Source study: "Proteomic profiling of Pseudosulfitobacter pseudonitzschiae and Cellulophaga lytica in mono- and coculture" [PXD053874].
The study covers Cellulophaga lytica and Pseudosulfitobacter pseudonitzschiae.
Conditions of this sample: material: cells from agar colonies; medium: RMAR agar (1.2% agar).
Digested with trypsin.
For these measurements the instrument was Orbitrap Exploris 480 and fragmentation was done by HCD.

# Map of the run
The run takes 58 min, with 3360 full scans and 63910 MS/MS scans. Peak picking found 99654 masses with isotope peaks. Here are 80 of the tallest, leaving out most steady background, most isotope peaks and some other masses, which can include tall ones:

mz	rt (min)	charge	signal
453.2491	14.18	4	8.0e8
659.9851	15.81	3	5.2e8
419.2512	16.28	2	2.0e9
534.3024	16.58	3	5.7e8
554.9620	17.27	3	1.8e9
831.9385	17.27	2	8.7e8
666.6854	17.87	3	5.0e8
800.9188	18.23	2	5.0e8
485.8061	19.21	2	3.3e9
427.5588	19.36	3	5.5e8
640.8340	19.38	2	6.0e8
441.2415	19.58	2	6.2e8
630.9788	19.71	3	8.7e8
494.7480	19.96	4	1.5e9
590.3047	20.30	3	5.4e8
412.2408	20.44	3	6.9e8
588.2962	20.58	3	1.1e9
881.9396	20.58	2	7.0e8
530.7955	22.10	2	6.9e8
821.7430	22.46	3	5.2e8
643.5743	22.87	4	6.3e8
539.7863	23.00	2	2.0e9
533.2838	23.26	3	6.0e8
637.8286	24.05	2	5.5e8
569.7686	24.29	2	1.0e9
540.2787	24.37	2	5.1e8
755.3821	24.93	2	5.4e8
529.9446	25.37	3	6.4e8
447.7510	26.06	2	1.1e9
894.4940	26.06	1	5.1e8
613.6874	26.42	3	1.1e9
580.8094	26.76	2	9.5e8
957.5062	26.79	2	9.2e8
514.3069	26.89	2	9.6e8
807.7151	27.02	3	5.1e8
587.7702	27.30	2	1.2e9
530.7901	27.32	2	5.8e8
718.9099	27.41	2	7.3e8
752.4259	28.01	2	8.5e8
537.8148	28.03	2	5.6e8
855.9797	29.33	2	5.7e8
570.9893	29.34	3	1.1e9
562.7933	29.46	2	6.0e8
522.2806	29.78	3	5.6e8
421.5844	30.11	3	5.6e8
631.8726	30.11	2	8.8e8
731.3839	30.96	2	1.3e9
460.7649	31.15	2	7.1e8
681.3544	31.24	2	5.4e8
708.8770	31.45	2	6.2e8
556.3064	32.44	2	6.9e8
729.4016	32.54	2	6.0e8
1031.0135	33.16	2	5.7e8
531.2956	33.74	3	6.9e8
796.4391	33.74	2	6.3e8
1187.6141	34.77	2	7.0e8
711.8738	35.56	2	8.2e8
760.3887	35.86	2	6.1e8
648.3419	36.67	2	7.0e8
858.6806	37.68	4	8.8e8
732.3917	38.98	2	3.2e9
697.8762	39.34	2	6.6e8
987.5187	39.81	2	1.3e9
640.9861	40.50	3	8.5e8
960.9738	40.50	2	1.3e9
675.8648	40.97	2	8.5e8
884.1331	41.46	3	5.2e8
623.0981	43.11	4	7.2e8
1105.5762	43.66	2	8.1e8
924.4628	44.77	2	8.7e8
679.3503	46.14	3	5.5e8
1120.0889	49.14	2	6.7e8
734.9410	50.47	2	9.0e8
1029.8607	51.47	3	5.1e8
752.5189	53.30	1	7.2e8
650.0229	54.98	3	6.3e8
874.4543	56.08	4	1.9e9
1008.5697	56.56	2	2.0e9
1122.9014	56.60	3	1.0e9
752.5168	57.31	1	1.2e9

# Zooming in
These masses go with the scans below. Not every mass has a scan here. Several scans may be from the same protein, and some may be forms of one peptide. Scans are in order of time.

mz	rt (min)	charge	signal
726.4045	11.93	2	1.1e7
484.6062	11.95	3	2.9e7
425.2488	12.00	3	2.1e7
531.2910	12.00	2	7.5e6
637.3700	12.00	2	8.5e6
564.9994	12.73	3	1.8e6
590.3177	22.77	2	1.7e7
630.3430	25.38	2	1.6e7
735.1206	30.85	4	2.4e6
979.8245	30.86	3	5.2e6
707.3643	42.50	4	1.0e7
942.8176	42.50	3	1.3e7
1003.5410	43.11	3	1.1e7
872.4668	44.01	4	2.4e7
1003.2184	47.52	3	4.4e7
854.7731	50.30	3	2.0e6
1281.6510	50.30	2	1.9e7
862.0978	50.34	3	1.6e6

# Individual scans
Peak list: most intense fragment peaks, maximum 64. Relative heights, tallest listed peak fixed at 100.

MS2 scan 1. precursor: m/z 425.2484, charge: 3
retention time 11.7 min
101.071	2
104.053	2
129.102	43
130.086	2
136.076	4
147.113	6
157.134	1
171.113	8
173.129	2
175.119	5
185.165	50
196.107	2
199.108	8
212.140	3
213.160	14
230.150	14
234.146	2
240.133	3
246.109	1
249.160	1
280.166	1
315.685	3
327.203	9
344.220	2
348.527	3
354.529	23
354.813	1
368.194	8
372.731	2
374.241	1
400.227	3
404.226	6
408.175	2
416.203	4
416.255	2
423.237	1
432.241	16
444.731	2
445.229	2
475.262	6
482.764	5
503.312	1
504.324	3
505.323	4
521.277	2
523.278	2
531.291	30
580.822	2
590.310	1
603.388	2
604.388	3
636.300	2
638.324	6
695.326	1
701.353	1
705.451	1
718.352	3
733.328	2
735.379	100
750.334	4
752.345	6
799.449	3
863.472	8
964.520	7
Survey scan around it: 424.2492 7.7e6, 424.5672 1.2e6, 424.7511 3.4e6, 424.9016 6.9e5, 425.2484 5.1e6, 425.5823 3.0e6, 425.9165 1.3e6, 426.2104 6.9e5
Labelled peaks: 735.379 -> y6 | 185.165 -> a2 | 531.291 -> y9²⁺ | 354.529 -> y9³⁺ | 432.241 -> y7²⁺ | 230.150 -> int(TK) | 213.160 -> b2 | 327.203 -> int(PTK) | 863.472 -> y7 | 368.194 -> y6²⁺ | 171.113 -> int(PT-CO) | 199.108 -> int(PT) | 964.520 -> y8 | 638.324 -> y5 | 404.226 -> y3 | 475.262 -> y4 | 175.119 -> y1 | 482.764 -> y8²⁺ | 136.076 -> imm. Y | 212.140 -> int(TK-H2O) | 718.352 -> y6-NH3 | 580.822 -> y10²⁺ | 101.071 -> imm. Q | 423.237 -> y7-H2O²⁺
Putative IDs:
  IVPTKPYATQR, probability 0.99

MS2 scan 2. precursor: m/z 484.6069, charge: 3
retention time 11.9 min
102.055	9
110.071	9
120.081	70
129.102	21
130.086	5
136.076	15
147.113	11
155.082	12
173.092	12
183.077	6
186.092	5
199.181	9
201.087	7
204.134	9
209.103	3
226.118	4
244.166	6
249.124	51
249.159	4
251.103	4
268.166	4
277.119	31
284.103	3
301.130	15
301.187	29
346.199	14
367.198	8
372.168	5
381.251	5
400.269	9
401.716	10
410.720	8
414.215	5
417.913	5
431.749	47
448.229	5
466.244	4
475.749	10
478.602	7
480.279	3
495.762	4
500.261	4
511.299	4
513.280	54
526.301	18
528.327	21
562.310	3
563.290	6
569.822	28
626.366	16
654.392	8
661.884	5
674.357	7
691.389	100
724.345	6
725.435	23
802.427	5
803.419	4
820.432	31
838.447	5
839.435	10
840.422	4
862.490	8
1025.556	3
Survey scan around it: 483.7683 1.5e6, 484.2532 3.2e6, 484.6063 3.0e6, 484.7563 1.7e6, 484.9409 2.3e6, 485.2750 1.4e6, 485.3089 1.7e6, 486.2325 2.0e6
Labelled peaks: 513.280 -> y9²⁺ | 431.749 -> y8²⁺ | 301.187 -> y3 | 569.822 -> y10²⁺ | 725.435 -> y7 | 129.102 -> y1-H2O | 526.301 -> y5 | 626.366 -> y11²⁺ | 136.076 -> imm. Y | 173.092 -> a2 | 147.113 -> y1 | 102.055 -> a1 | 110.071 -> imm. H | 204.134 -> y2 | 862.490 -> y8 | 654.392 -> y6 | 478.602 -> prec-H2O³⁺ | 201.087 -> b2 | 183.077 -> b2-H2O | 372.168 -> int(YHA) | 414.215 -> int(IYH) | 130.086 -> y1-NH3 | 661.884 -> y12²⁺ | 417.913 -> y11³⁺ | 500.261 -> int(YHAK) | 1025.556 -> y9
Putative IDs:
  EALIYHAKPQPGK, probability 0.99
Further peaks fit a co-eluting peptide: FEYQRPK, 2+, precursor 484.25. Ions: 244.166 -> y2 | 277.119 -> b2 | 400.269 -> y3 | 528.327 -> y4 | 691.389 -> y5 | 724.345 -> b5 | 820.432 -> y6

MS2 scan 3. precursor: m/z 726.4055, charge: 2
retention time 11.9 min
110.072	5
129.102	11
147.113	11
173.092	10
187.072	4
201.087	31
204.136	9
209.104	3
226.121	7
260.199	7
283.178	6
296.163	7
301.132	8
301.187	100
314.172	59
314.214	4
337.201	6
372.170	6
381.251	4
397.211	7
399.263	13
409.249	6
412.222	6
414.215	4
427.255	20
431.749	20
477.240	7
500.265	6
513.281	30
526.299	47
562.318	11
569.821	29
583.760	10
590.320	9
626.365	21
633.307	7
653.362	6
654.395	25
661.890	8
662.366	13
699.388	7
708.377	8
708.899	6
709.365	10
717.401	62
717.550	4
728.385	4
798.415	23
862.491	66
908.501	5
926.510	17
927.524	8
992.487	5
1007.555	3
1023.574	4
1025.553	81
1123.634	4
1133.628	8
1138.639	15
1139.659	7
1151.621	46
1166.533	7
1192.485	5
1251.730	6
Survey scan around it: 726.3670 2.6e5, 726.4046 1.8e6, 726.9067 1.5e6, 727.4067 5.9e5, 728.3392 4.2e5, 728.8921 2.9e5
Same neutral mass as scan 2, at another charge and at about the same time. Shared peaks include scan 2's y6, y8, y8²⁺, y9, y9²⁺, y10²⁺, y11²⁺ and y12²⁺.
Labelled peaks: 301.187 -> y3 | 1025.553 -> y9 | 862.491 -> y8 | 717.401 -> prec-H2O²⁺ | 314.172 -> b3 | 526.299 -> y5 | 1151.621 -> b10 | 201.087 -> b2 | 513.281 -> y9²⁺ | 569.821 -> y10²⁺ | 654.395 -> y6 | 798.415 -> b7 | 626.365 -> y11²⁺ | 427.255 -> b4 | 431.749 -> y8²⁺ | 926.510 -> b8 | 1138.639 -> y10 | 399.263 -> a4 | 147.113 -> y1 | 129.102 -> y1-H2O | 709.365 -> b6-H2O | 173.092 -> a2 | 204.136 -> y2 | 590.320 -> b5 | 301.132 -> int(YH) | 661.890 -> y12²⁺ | 296.163 -> b3-H2O | 226.121 -> int(PQ) | 372.170 -> int(YHA) | 283.178 -> y3-H2O | 409.249 -> b4-H2O | 337.201 -> int(HAK) | 1251.730 -> y11 | 500.265 -> int(YHAK) | 412.222 -> y4-NH3 | 908.501 -> b8-H2O | 110.072 -> imm. H | 1123.634 -> a10 | 414.215 -> int(IYH) | 209.104 -> int(HA)
Putative IDs:
  EALIYHAKPQPGK, probability 0.99

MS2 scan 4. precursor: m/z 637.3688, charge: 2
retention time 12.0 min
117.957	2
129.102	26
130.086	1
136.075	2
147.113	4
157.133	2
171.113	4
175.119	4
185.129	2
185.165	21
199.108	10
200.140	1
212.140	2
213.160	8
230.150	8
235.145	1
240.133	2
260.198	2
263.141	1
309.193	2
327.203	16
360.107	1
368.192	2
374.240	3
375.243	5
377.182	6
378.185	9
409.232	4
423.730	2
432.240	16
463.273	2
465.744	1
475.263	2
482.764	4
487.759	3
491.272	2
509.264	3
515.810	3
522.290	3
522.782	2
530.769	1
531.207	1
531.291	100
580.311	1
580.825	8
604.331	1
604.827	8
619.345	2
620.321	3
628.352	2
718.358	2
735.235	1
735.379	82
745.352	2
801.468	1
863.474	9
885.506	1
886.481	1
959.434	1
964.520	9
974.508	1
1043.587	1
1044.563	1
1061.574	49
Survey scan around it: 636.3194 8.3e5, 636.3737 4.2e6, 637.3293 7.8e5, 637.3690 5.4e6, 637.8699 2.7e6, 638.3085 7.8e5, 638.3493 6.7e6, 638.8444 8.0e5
Same neutral mass as scan 1, in a different charge state and at about the same time. Recurring here: scan 1's y6, y6²⁺, y7, y7²⁺, y8, y8²⁺, y9²⁺ and y10²⁺.
Labelled peaks: 531.291 -> y9²⁺ | 735.379 -> y6 | 1061.574 -> y9 | 185.165 -> a2 | 327.203 -> int(PTK) | 432.240 -> y7²⁺ | 199.108 -> int(PT) | 964.520 -> y8 | 863.474 -> y7 | 230.150 -> int(TK) | 580.825 -> y10²⁺ | 213.160 -> b2 | 171.113 -> int(PT-CO) | 482.764 -> y8²⁺ | 175.119 -> y1 | 522.290 -> y9-H2O²⁺ | 620.321 -> y5-H2O | 136.075 -> imm. Y | 522.782 -> y9-NH3²⁺ | 368.192 -> y6²⁺ | 309.193 -> int(PTK-H2O) | 475.263 -> y4 | 718.358 -> y6-NH3 | 423.730 -> y7-NH3²⁺ | 212.140 -> int(TK-H2O)
Putative IDs:
  IVPTKPYATQR, probability 0.99

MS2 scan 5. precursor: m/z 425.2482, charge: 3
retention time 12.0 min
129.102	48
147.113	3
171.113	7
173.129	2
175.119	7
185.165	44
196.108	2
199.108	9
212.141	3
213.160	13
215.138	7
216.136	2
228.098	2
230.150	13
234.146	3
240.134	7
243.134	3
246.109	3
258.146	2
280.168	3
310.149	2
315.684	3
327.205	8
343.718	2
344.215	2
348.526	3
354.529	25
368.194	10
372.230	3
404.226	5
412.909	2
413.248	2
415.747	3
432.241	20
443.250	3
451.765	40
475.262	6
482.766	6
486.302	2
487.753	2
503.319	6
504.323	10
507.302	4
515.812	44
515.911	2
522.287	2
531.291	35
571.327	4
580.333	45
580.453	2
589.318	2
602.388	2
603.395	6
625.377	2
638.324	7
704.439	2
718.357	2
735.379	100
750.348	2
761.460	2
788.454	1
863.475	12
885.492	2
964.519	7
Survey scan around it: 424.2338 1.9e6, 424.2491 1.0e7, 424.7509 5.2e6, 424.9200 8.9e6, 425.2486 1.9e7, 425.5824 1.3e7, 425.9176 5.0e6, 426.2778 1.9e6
The same neutral mass as scan 4, in a different charge state and at about the same time. Shared peaks include scan 4's y4, y6, y6²⁺, y7, y7²⁺, y8, y8²⁺ and y9²⁺.
Labelled peaks: 735.379 -> y6 | 185.165 -> a2 | 531.291 -> y9²⁺ | 354.529 -> y9³⁺ | 432.241 -> y7²⁺ | 213.160 -> b2 | 230.150 -> int(TK) | 863.475 -> y7 | 368.194 -> y6²⁺ | 199.108 -> int(PT) | 327.205 -> int(PTK) | 175.119 -> y1 | 171.113 -> int(PT-CO) | 964.519 -> y8 | 638.324 -> y5 | 475.262 -> y4 | 482.766 -> y8²⁺ | 404.226 -> y3 | 212.141 -> int(TK-H2O) | 718.357 -> y6-NH3 | 522.287 -> y9-H2O²⁺
Putative IDs:
  IVPTKPYATQR, probability 0.99

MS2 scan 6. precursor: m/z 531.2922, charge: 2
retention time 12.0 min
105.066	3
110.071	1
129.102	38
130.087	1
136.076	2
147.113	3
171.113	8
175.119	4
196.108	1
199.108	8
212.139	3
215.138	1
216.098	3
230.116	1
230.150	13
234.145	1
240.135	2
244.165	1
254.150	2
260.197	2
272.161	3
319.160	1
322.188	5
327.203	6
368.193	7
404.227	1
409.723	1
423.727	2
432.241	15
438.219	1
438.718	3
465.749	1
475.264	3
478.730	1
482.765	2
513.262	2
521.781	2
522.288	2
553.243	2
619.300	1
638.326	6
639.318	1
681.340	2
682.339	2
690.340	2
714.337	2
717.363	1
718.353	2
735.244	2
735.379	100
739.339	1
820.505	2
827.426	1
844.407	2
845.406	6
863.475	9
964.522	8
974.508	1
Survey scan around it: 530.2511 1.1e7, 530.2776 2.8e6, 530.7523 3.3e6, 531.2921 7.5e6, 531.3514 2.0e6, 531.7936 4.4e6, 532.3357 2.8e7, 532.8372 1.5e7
Against scan 5, the neutral mass is about 212.15 Da lighter. The two peak together, so the shorter may have broken off the longer in the ion source. Shared peaks include that scan's y4, y5, y6, y6²⁺, y7, y7²⁺, y8 and y8²⁺.
Labelled peaks: 735.379 -> y6 | 432.241 -> y7²⁺ | 230.150 -> int(TK) | 863.475 -> y7 | 199.108 -> b2 | 964.522 -> y8 | 171.113 -> a2 | 368.193 -> y6²⁺ | 327.203 -> b3 | 638.326 -> y5 | 175.119 -> y1 | 212.139 -> int(TK-H2O) | 475.264 -> y4 | 522.288 -> prec-H2O²⁺ | 718.353 -> y6-NH3 | 423.727 -> y7-NH3²⁺ | 482.765 -> y8²⁺ | 136.076 -> imm. Y | 717.363 -> y6-H2O | 404.227 -> y3 | 230.116 -> int(TQ)
Putative IDs:
  PTKPYATQR, probability 0.99

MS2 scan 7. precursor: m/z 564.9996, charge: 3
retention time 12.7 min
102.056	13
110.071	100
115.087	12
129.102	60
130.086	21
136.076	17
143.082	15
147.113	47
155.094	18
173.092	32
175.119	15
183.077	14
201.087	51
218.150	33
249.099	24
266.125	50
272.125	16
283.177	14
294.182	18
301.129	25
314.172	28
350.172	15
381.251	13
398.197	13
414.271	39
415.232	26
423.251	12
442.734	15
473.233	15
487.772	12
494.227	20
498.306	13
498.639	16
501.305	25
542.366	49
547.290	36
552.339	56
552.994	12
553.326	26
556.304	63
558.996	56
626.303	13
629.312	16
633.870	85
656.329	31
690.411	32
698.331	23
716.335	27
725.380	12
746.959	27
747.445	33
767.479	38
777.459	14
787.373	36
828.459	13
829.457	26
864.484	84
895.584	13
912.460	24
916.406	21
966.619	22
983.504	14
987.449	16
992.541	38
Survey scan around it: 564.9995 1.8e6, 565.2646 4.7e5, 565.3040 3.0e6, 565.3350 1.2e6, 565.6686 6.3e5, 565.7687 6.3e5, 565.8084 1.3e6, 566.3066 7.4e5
Against scan 2, the neutral mass is about 241.18 Da heavier. The peaks in common include that scan's b2 and y1. Moved by the same mass, divided by the ion's charge: that scan's y3 to 542.366 (y5 here), y5 to 767.479 (y7 here), y6 to 895.584 (y8 here), y7 to 966.619 (y9 here), y8²⁺ to 552.339 (y10²⁺ here).
Labelled peaks: 110.071 -> imm. H | 633.870 -> y11²⁺ | 129.102 -> y1-H2O | 552.339 -> y10²⁺ | 558.996 -> prec-H2O³⁺ | 201.087 -> b2 | 542.366 -> y5 | 147.113 -> y1 | 767.479 -> y7 | 690.411 -> y12²⁺ | 173.092 -> a2 | 314.172 -> b3 | 746.959 -> y13²⁺ | 966.619 -> y9 | 130.086 -> y1-NH3 | 136.076 -> imm. Y | 498.639 -> y13³⁺ M+1 | 183.077 -> b2-H2O | 283.177 -> int(PGK) | 895.584 -> y8 | 498.306 -> y13³⁺ | 102.056 -> a1
Putative IDs:
  EALIYHAKPQPGKIK, probability 0.99
Further peaks fit a co-eluting peptide: HQSYISPVAK, 2+, precursor 565.30. Ions: 218.150 -> y2 | 266.125 -> b2 | 414.271 -> y4 | 501.305 -> y5 | 716.335 -> b6 | 864.484 -> y8 | 912.460 -> b8 | 992.541 -> y9

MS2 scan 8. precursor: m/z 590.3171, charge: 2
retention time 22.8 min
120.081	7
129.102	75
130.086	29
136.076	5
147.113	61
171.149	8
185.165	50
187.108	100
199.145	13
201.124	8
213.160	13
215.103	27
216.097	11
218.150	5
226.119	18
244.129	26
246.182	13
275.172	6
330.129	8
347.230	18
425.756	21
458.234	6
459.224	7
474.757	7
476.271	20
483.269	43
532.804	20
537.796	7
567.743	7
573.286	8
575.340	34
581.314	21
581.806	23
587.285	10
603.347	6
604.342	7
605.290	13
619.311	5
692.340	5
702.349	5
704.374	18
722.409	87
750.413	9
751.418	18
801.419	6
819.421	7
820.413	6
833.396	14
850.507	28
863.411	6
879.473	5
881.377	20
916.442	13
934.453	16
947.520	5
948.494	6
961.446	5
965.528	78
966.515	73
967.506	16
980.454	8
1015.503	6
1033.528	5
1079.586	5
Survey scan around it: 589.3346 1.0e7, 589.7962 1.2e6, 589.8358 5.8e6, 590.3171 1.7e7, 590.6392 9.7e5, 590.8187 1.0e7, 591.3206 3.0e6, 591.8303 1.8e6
Labelled peaks: 187.108 -> a2 | 722.409 -> y6 | 965.528 -> y8 | 129.102 -> y1-H2O | 147.113 -> y1 | 483.269 -> y8²⁺ | 575.340 -> y5 | 130.086 -> y1-NH3 | 850.507 -> y7 | 215.103 -> b2 | 244.129 -> int(DK) | 581.806 -> prec-NH3²⁺ | 581.314 -> prec-H2O²⁺ | 425.756 -> y7²⁺ | 532.804 -> y9²⁺ | 476.271 -> y4 | 347.230 -> y3 | 934.453 -> b8 | 833.396 -> b7 | 605.290 -> b5 | 916.442 -> b8-H2O | 246.182 -> y2 | 587.285 -> b5-H2O | 330.129 -> b3 | 201.124 -> int(TV) | 474.757 -> y8-NH3²⁺ | 120.081 -> imm. F | 1015.503 -> b9-H2O | 1033.528 -> b9 | 947.520 -> y8-H2O
Putative IDs:
  DVDKFVETVK, probability 0.99

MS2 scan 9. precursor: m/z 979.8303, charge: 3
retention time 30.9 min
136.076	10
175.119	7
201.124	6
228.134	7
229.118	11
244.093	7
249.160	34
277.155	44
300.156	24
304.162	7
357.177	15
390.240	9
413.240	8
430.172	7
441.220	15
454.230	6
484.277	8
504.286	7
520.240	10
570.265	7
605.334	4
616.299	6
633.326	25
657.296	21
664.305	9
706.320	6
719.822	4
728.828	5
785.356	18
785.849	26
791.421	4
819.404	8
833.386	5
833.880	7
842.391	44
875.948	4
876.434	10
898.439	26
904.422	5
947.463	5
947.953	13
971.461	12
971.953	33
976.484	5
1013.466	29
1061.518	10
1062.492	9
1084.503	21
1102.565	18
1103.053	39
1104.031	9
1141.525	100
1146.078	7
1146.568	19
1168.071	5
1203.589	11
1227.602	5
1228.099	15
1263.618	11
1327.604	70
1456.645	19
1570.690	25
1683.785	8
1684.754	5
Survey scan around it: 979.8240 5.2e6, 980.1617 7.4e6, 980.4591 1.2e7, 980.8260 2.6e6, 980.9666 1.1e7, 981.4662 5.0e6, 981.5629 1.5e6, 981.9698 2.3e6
Labelled peaks: 300.156 -> b3 | 1102.565 -> y19²⁺ | 229.118 -> b2 | 136.076 -> imm. Y | 484.277 -> b5 | 413.240 -> b4 | 1146.078 -> y20²⁺ | 201.124 -> a2 | 1227.602 -> y21²⁺ | 875.948 -> y14²⁺
Putative IDs:
  DLALAYSPGVAEPC[+71.0371]LEIEKDKENAYK, probability 0.90
Further peaks fit a co-eluting peptide: YIINEWGADLQSEHER, 2+, precursor 980.47. Ions: 175.119 -> y1 | 277.155 -> b2 | 304.162 -> y2 | 390.240 -> b3 | 441.220 -> y3 | 504.286 -> b4 | 570.265 -> y4 | 633.326 -> b5 | 657.296 -> y5 | 785.356 -> y6 | 819.404 -> b6 | 876.434 -> b7 | 898.439 -> y7 | 947.463 -> b8 | 1013.466 -> y8 | 1062.492 -> b9 | 1084.503 -> y9 | 1141.525 -> y10 | 1327.604 -> y11 | 1456.645 -> y12 | 1570.690 -> y13 | 1683.785 -> y14

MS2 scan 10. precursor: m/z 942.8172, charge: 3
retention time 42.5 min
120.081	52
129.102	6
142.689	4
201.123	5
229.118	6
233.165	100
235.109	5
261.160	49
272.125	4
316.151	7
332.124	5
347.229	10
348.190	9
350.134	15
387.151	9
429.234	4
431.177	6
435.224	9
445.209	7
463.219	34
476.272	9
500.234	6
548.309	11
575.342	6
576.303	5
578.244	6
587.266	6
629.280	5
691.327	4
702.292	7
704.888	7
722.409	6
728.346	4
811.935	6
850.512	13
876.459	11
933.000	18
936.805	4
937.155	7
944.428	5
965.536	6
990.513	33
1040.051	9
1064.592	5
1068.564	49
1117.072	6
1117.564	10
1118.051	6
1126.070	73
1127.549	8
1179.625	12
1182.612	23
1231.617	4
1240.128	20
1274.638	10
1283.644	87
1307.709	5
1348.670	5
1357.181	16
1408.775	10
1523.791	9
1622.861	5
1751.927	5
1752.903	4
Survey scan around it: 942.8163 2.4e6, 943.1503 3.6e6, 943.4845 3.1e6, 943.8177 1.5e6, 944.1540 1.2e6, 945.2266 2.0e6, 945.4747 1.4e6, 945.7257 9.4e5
Relative to scan 8, the neutral mass is about 1646.81 Da heavier. Recurring here: scan 8's y3, y4, y5, y6, y7 and y8.
Labelled peaks: 233.165 -> a2 | 1283.644 -> y23²⁺ | 1126.070 -> y20²⁺ | 120.081 -> imm. F | 261.160 -> b2 | 1068.564 -> y19²⁺ | 463.219 -> b4 | 990.513 -> y17²⁺ | 1182.612 -> y21²⁺ | 1240.128 -> y22²⁺ | 933.000 -> y16²⁺ | 1357.181 -> y24²⁺ | 350.134 -> int(FSD) | 850.512 -> y7 | 1179.625 -> y10 | 876.459 -> y15²⁺ | 548.309 -> a5 | 1408.775 -> y12 | 347.229 -> y3 | 1274.638 -> y23-H2O²⁺ | 435.224 -> a4 | 387.151 -> int(DGVD) | 476.272 -> y4 | 1523.791 -> y13 | 348.190 -> b3 | 1040.051 -> y18²⁺ | 704.888 -> y12²⁺ | 445.209 -> b4-H2O | 316.151 -> int(SDI) | 575.342 -> y5 | 1117.072 -> y20-H2O²⁺ | 722.409 -> y6 | 811.935 -> y14²⁺ | 229.118 -> int(DI) | 965.536 -> y8 | 1118.051 -> b20-NH3²⁺ | 431.177 -> int(SDID) | 129.102 -> y1-H2O | 1064.592 -> y9 | 944.428 -> b9-H2O | 201.123 -> int(TV) | 1307.709 -> y11 | 332.124 -> int(FSD-H2O) | 235.109 -> int(FS) | 576.303 -> b5 | 1622.861 -> y14 | 1348.670 -> y24-NH3²⁺ | 936.805 -> prec-H2O³⁺ | 272.125 -> int(DGV) | 691.327 -> b6 | 429.234 -> int(VETV)
Putative IDs:
  IFSDIDGVDIEVDTKDVDKFVETVK, probability 0.99

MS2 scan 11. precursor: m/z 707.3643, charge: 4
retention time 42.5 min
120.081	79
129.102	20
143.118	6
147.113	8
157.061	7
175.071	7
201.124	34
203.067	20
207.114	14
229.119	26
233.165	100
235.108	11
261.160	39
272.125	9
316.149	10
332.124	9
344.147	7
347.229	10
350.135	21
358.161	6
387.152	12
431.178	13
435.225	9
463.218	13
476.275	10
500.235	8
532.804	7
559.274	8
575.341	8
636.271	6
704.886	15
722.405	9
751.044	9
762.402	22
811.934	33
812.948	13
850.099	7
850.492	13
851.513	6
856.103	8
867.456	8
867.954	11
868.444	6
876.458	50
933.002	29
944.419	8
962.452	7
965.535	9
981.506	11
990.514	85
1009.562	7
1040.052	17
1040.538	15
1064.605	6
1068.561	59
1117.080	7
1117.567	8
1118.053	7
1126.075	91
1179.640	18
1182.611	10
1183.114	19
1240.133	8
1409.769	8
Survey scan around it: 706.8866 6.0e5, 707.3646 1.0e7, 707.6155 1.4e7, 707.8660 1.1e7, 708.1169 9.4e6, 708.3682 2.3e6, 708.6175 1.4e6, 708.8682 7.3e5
The same neutral mass as scan 10, at another charge and at about the same time. Recurring here: scan 10's y15²⁺, y16²⁺, y17²⁺, y18²⁺, y19²⁺, y20²⁺, y21²⁺ and y22²⁺.
Labelled peaks: 233.165 -> a2 | 1126.075 -> y20²⁺ | 990.514 -> y17²⁺ | 120.081 -> imm. F | 1068.561 -> y19²⁺ | 876.458 -> y15²⁺ | 261.160 -> b2 | 201.124 -> int(TV) | 811.934 -> y14²⁺ | 933.002 -> y16²⁺ | 229.119 -> int(DI) | 762.402 -> y13²⁺ | 350.135 -> int(FSD) | 203.067 -> int(SD) | 129.102 -> y1-H2O | 1183.114 -> y21²⁺ M+1 | 1179.640 -> y10 | 1040.052 -> y18²⁺ | 704.886 -> y12²⁺ | 207.114 -> int(FS-CO) | 431.178 -> int(SDID) | 463.218 -> b4 | 850.492 -> y7 | 387.152 -> int(DGVD) | 867.954 -> y15-NH3²⁺ | 235.108 -> int(FS) | 981.506 -> y17-H2O²⁺ | 316.149 -> int(SDI) | 476.275 -> y4 | 347.229 -> y3 | 1182.611 -> y21²⁺ | 965.535 -> y8 | 722.405 -> y6 | 751.044 -> y20³⁺ | 435.225 -> a4 | 332.124 -> int(FSD-H2O) | 272.125 -> int(DGV) | 575.341 -> y5 | 147.113 -> y1 | 1240.133 -> y22²⁺ | 1117.567 -> b20-H2O²⁺ | 867.456 -> y15-H2O²⁺ | 856.103 -> y23³⁺ | 532.804 -> y9²⁺ | 1117.080 -> y20-H2O²⁺ | 962.452 -> b9 | 175.071 -> int(SD-CO) | 344.147 -> int(DID) | 1118.053 -> b20-NH3²⁺ | 1064.605 -> y9 | 358.161 -> int(DIE)
Putative IDs:
  IFSDIDGVDIEVDTKDVDKFVETVK, probability 0.99

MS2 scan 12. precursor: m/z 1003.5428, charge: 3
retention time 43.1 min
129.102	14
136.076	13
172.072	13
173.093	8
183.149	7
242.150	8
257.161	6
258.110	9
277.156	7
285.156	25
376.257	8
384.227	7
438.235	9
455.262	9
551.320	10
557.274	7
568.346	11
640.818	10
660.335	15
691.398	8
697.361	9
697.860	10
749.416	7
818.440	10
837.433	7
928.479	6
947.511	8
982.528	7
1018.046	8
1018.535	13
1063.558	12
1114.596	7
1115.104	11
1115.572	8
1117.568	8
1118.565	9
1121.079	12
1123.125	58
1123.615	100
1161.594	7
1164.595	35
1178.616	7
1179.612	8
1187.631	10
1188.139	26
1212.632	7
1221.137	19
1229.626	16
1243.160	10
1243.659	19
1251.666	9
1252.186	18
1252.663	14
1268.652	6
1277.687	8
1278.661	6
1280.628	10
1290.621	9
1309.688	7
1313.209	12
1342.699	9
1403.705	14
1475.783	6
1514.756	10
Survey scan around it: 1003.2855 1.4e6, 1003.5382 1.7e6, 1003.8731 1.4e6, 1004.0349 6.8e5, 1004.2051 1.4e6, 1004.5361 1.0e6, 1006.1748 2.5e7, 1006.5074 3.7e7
Labelled peaks: 1164.595 -> y24²⁺ | 285.156 -> b3 | 1221.137 -> y25²⁺ | 1229.626 -> y12 | 660.335 -> y6 | 129.102 -> y1-H2O | 172.072 -> b2 | 1121.079 -> y23²⁺ | 1313.209 -> y27²⁺ | 1063.558 -> y22²⁺ | 568.346 -> b6 | 551.320 -> b6-NH3 | 1514.756 -> y15 | 438.235 -> y8²⁺ | 455.262 -> b5 | 1342.699 -> y13 | 1277.687 -> y26²⁺ | 384.227 -> b4 | 1212.632 -> y25-NH3²⁺ | 257.161 -> a3
Putative IDs:
  GNLVAIISN[Deamidated]GTAVLGLGDIGPEASKPVMEGK, probability 0.90

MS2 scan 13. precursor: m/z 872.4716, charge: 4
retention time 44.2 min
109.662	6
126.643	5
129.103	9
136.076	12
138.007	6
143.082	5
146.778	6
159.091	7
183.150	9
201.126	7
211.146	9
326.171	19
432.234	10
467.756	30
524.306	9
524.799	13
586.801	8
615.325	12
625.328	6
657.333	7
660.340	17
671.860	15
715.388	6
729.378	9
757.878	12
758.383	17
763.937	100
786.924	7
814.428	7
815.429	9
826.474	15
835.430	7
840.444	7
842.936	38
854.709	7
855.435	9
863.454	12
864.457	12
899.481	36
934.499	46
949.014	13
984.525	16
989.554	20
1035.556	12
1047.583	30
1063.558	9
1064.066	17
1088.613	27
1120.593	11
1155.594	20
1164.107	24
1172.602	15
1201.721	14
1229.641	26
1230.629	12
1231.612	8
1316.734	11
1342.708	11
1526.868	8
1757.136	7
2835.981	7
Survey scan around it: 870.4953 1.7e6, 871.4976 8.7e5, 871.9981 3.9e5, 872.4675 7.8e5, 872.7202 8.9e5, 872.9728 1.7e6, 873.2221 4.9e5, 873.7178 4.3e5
Against scan 12, this peptide measures about 478.25 Da heavier. Shared peaks include that scan's y6, y12, y13 and y22²⁺.
Labelled peaks: 934.499 -> b9 | 842.936 -> y17²⁺ | 899.481 -> y18²⁺ | 1047.583 -> b10 | 467.756 -> b9²⁺ | 1229.641 -> y12 | 1164.107 -> y24²⁺ | 1155.594 -> y11-NH3 | 660.340 -> y6 | 1064.066 -> b22-H2O²⁺ | 758.383 -> y15²⁺ M+1 | 984.525 -> y20²⁺ | 1172.602 -> y11 | 671.860 -> y13²⁺ | 949.014 -> y19²⁺ | 864.457 -> b8 M+1 | 757.878 -> y15²⁺ | 136.076 -> imm. Y | 863.454 -> b8 | 615.325 -> y12²⁺ | 1342.708 -> y13 | 1120.593 -> y23²⁺ | 432.234 -> b8²⁺ | 729.378 -> y14²⁺ | 129.103 -> y1-H2O | 1063.558 -> y22²⁺ | 586.801 -> y11²⁺ | 786.924 -> b16-H2O²⁺ | 814.428 -> y16²⁺ | 201.126 -> int(IS)
Putative IDs:
  YTSKGNLVAIISNGTAVLGLGDIGPEASKPVMEGK, probability 0.99

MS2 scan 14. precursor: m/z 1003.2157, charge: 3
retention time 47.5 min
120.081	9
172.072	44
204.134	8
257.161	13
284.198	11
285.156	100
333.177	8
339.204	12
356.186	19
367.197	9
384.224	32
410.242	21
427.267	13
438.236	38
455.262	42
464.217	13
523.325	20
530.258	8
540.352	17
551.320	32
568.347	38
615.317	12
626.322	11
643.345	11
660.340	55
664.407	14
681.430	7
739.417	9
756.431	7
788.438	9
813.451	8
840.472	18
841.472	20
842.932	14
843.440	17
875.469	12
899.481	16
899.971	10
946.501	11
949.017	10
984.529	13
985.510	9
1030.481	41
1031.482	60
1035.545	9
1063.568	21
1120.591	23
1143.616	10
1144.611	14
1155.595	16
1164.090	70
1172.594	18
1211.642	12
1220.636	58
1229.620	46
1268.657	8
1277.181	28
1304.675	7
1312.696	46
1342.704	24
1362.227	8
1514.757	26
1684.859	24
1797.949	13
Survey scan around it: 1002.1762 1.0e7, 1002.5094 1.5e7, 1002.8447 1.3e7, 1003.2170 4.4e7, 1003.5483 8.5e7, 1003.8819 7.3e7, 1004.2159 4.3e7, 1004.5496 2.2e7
Compared with scan 12, this peptide measures about 0.98 Da lighter. The peaks in common include that scan's b5, b6, y6, y8²⁺, y12, y13, y15 and y22²⁺. Shifted by that mass, divided by the ion's charge: that scan's y23²⁺ to 1120.591, y24²⁺ to 1164.090, y25²⁺ to 1220.636, y26²⁺ to 1277.181, y27²⁺ to 1312.696.
Labelled peaks: 285.156 -> b3 | 1164.090 -> y24²⁺ | 1220.636 -> y25²⁺ | 660.340 -> y6 | 1312.696 -> y27²⁺ | 1229.620 -> y12 | 172.072 -> b2 | 455.262 -> b5 | 568.347 -> b6 | 438.236 -> y8²⁺ | 384.224 -> b4 | 551.320 -> b6-NH3 | 1277.181 -> y26²⁺ | 1514.757 -> y15 | 1684.859 -> y17 | 1342.704 -> y13 | 1120.591 -> y23²⁺ | 1063.568 -> y22²⁺ | 1172.594 -> y11 | 843.440 -> y17²⁺ M+1 | 540.352 -> a6 | 899.481 -> y18²⁺ | 1155.595 -> y24-NH3²⁺ | 664.407 -> b7-NH3 | 842.932 -> y17²⁺ | 257.161 -> a3 | 427.267 -> a5 | 464.217 -> y4 | 984.529 -> y20²⁺ | 1797.949 -> y18 | 615.317 -> y12²⁺ | 1211.642 -> y25-H2O²⁺ | 875.469 -> y8 | 946.501 -> y9 | 284.198 -> int(LVA) | 949.017 -> y19²⁺ | 367.197 -> b4-NH3 | 788.438 -> y7 | 1268.657 -> y26-NH3²⁺ | 204.134 -> y2 | 1362.227 -> y28²⁺ | 333.177 -> y3 | 681.430 -> b7
Putative IDs:
  GNLVAIISNGTAVLGLGDIGPEASKPVMEGK, probability 0.99

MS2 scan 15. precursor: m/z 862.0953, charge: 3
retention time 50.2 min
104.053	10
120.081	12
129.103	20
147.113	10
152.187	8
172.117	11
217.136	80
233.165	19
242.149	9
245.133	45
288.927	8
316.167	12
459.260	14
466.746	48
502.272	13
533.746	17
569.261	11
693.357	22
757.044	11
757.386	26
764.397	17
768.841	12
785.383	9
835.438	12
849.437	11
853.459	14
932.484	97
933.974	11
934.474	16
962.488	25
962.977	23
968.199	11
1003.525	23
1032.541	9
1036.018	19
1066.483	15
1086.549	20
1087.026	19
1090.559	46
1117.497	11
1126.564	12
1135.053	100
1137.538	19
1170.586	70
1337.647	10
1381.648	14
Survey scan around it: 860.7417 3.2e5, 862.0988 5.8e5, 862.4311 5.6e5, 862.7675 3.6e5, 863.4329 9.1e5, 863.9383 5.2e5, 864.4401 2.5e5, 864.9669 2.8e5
Labelled peaks: 1135.053 -> y21²⁺ | 932.484 -> y8 | 217.136 -> a2 | 1170.586 -> y22²⁺ | 466.746 -> y8²⁺ | 1090.559 -> y10 | 245.133 -> b2 | 962.488 -> y18²⁺ | 1003.525 -> y9 | 693.357 -> y5 | 1086.549 -> y20²⁺ | 1036.018 -> y19²⁺ | 764.397 -> y6 | 934.474 -> y17²⁺ M+1 | 1381.648 -> b13 | 502.272 -> y9²⁺ | 316.167 -> b3 | 120.081 -> imm. F | 835.438 -> y7 | 1126.564 -> y21-NH3²⁺ | 757.044 -> y21³⁺ | 933.974 -> y17²⁺ | 104.053 -> imm. M
Putative IDs:
  MIAPTFGGINLEDISAPAAFEIER, carrying a sodium ion in place of a proton (+21.982 Da) at an undetermined site, probability 0.90

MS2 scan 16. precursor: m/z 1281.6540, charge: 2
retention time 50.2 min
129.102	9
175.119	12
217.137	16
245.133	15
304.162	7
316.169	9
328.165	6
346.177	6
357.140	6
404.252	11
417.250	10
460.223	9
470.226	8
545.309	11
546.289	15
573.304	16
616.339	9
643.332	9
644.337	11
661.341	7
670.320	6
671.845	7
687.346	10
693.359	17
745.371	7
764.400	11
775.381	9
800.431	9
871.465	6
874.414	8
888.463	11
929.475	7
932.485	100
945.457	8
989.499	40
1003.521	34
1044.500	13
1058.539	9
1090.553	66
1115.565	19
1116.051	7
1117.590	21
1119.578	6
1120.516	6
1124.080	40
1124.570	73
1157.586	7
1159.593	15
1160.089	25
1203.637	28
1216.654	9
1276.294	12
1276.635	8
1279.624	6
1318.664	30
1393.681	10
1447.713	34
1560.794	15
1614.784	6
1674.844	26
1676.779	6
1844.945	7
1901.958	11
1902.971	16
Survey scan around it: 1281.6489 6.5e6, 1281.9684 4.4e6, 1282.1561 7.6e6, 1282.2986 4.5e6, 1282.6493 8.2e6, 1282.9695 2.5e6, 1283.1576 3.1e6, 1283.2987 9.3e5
Compared with scan 15, this peptide measures about 21.97 Da lighter. The peaks in common include that scan's b2, b3, y5, y6, y8, y9 and y10. Shifted by that mass, divided by the ion's charge: that scan's y21²⁺ to 1124.080, y22²⁺ to 1159.593.
Labelled peaks: 932.485 -> y8 | 1090.553 -> y10 | 1124.080 -> y21²⁺ | 1447.713 -> y13 | 1003.521 -> y9 | 1318.664 -> y12 | 1203.637 -> y11 | 1674.844 -> y15 | 1160.089 -> y22²⁺ M+1 | 1115.565 -> y21-NH3²⁺ | 693.359 -> y5 | 217.137 -> a2 | 573.304 -> int(PTFGGI) | 1902.971 -> y18 M+1 | 1159.593 -> y22²⁺ | 245.133 -> b2 | 1560.794 -> y14 | 546.289 -> y4 | 175.119 -> y1 | 1901.958 -> y18 | 888.463 -> b9 | 764.400 -> y6 | 417.250 -> y3 | 316.169 -> b3 | 460.223 -> int(PTFGG) | 775.381 -> b8 | 643.332 -> b6-H2O | 304.162 -> y2 | 1844.945 -> y17 | 661.341 -> b6 | 328.165 -> int(PTF-H2O) | 346.177 -> int(PTF)
Putative IDs:
  MIAPTFGGINLEDISAPAAFEIER, probability 0.99

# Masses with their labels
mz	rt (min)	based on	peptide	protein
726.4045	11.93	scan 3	EALIYHAKPQPGK	Malic protein NAD-binding protein (F0RCK1)
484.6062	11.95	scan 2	EALIYHAKPQPGK	Malic protein NAD-binding protein (F0RCK1)
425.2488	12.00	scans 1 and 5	IVPTKPYATQR	Malic protein NAD-binding protein (F0RCK1)
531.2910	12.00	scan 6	PTKPYATQR	Malic protein NAD-binding protein (F0RCK1)
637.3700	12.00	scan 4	IVPTKPYATQR	Malic protein NAD-binding protein (F0RCK1)
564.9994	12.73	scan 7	EALIYHAKPQPGKIK	Malic protein NAD-binding protein (F0RCK1)
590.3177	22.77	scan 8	DVDKFVETVK	Malic protein NAD-binding protein (F0RCK1)
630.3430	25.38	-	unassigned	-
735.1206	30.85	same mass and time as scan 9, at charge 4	DLALAYSPGVAEPC[+71.0371]LEIEKDKENAYK	Malic protein NAD-binding protein (F0RCK1)
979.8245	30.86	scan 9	DLALAYSPGVAEPC[+71.0371]LEIEKDKENAYK	Malic protein NAD-binding protein (F0RCK1)
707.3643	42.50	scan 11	IFSDIDGVDIEVDTKDVDKFVETVK	Malic protein NAD-binding protein (F0RCK1)
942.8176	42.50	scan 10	IFSDIDGVDIEVDTKDVDKFVETVK	Malic protein NAD-binding protein (F0RCK1)
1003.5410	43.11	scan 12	GNLVAIISN[Deamidated]GTAVLGLGDIGPEASKPVMEGK	Malic protein NAD-binding protein (F0RCK1)
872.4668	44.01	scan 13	YTSKGNLVAIISNGTAVLGLGDIGPEASKPVMEGK	Malic protein NAD-binding protein (F0RCK1)
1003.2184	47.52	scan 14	GNLVAIISNGTAVLGLGDIGPEASKPVMEGK	Malic protein NAD-binding protein (F0RCK1)
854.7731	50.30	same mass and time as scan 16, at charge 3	MIAPTFGGINLEDISAPAAFEIER	Malic protein NAD-binding protein (F0RCK1)
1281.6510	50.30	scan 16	MIAPTFGGINLEDISAPAAFEIER	Malic protein NAD-binding protein (F0RCK1)
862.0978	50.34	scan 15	MIAPTFGGINLEDISAPAAFEIER with a sodium ion in place of a proton (+21.982 Da); the site is not settled	Malic protein NAD-binding protein (F0RCK1)

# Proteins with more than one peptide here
- Scans 1, 2, 3, 4, 5, 6, 7, 8, 9, 10, 11, 12, 13, 14, 15 and 16: 10 peptides of Malic protein NAD-binding protein (Celly_1875, F0RCK1). These scans cover residues 9-95 and 101-149 of its 764 residues.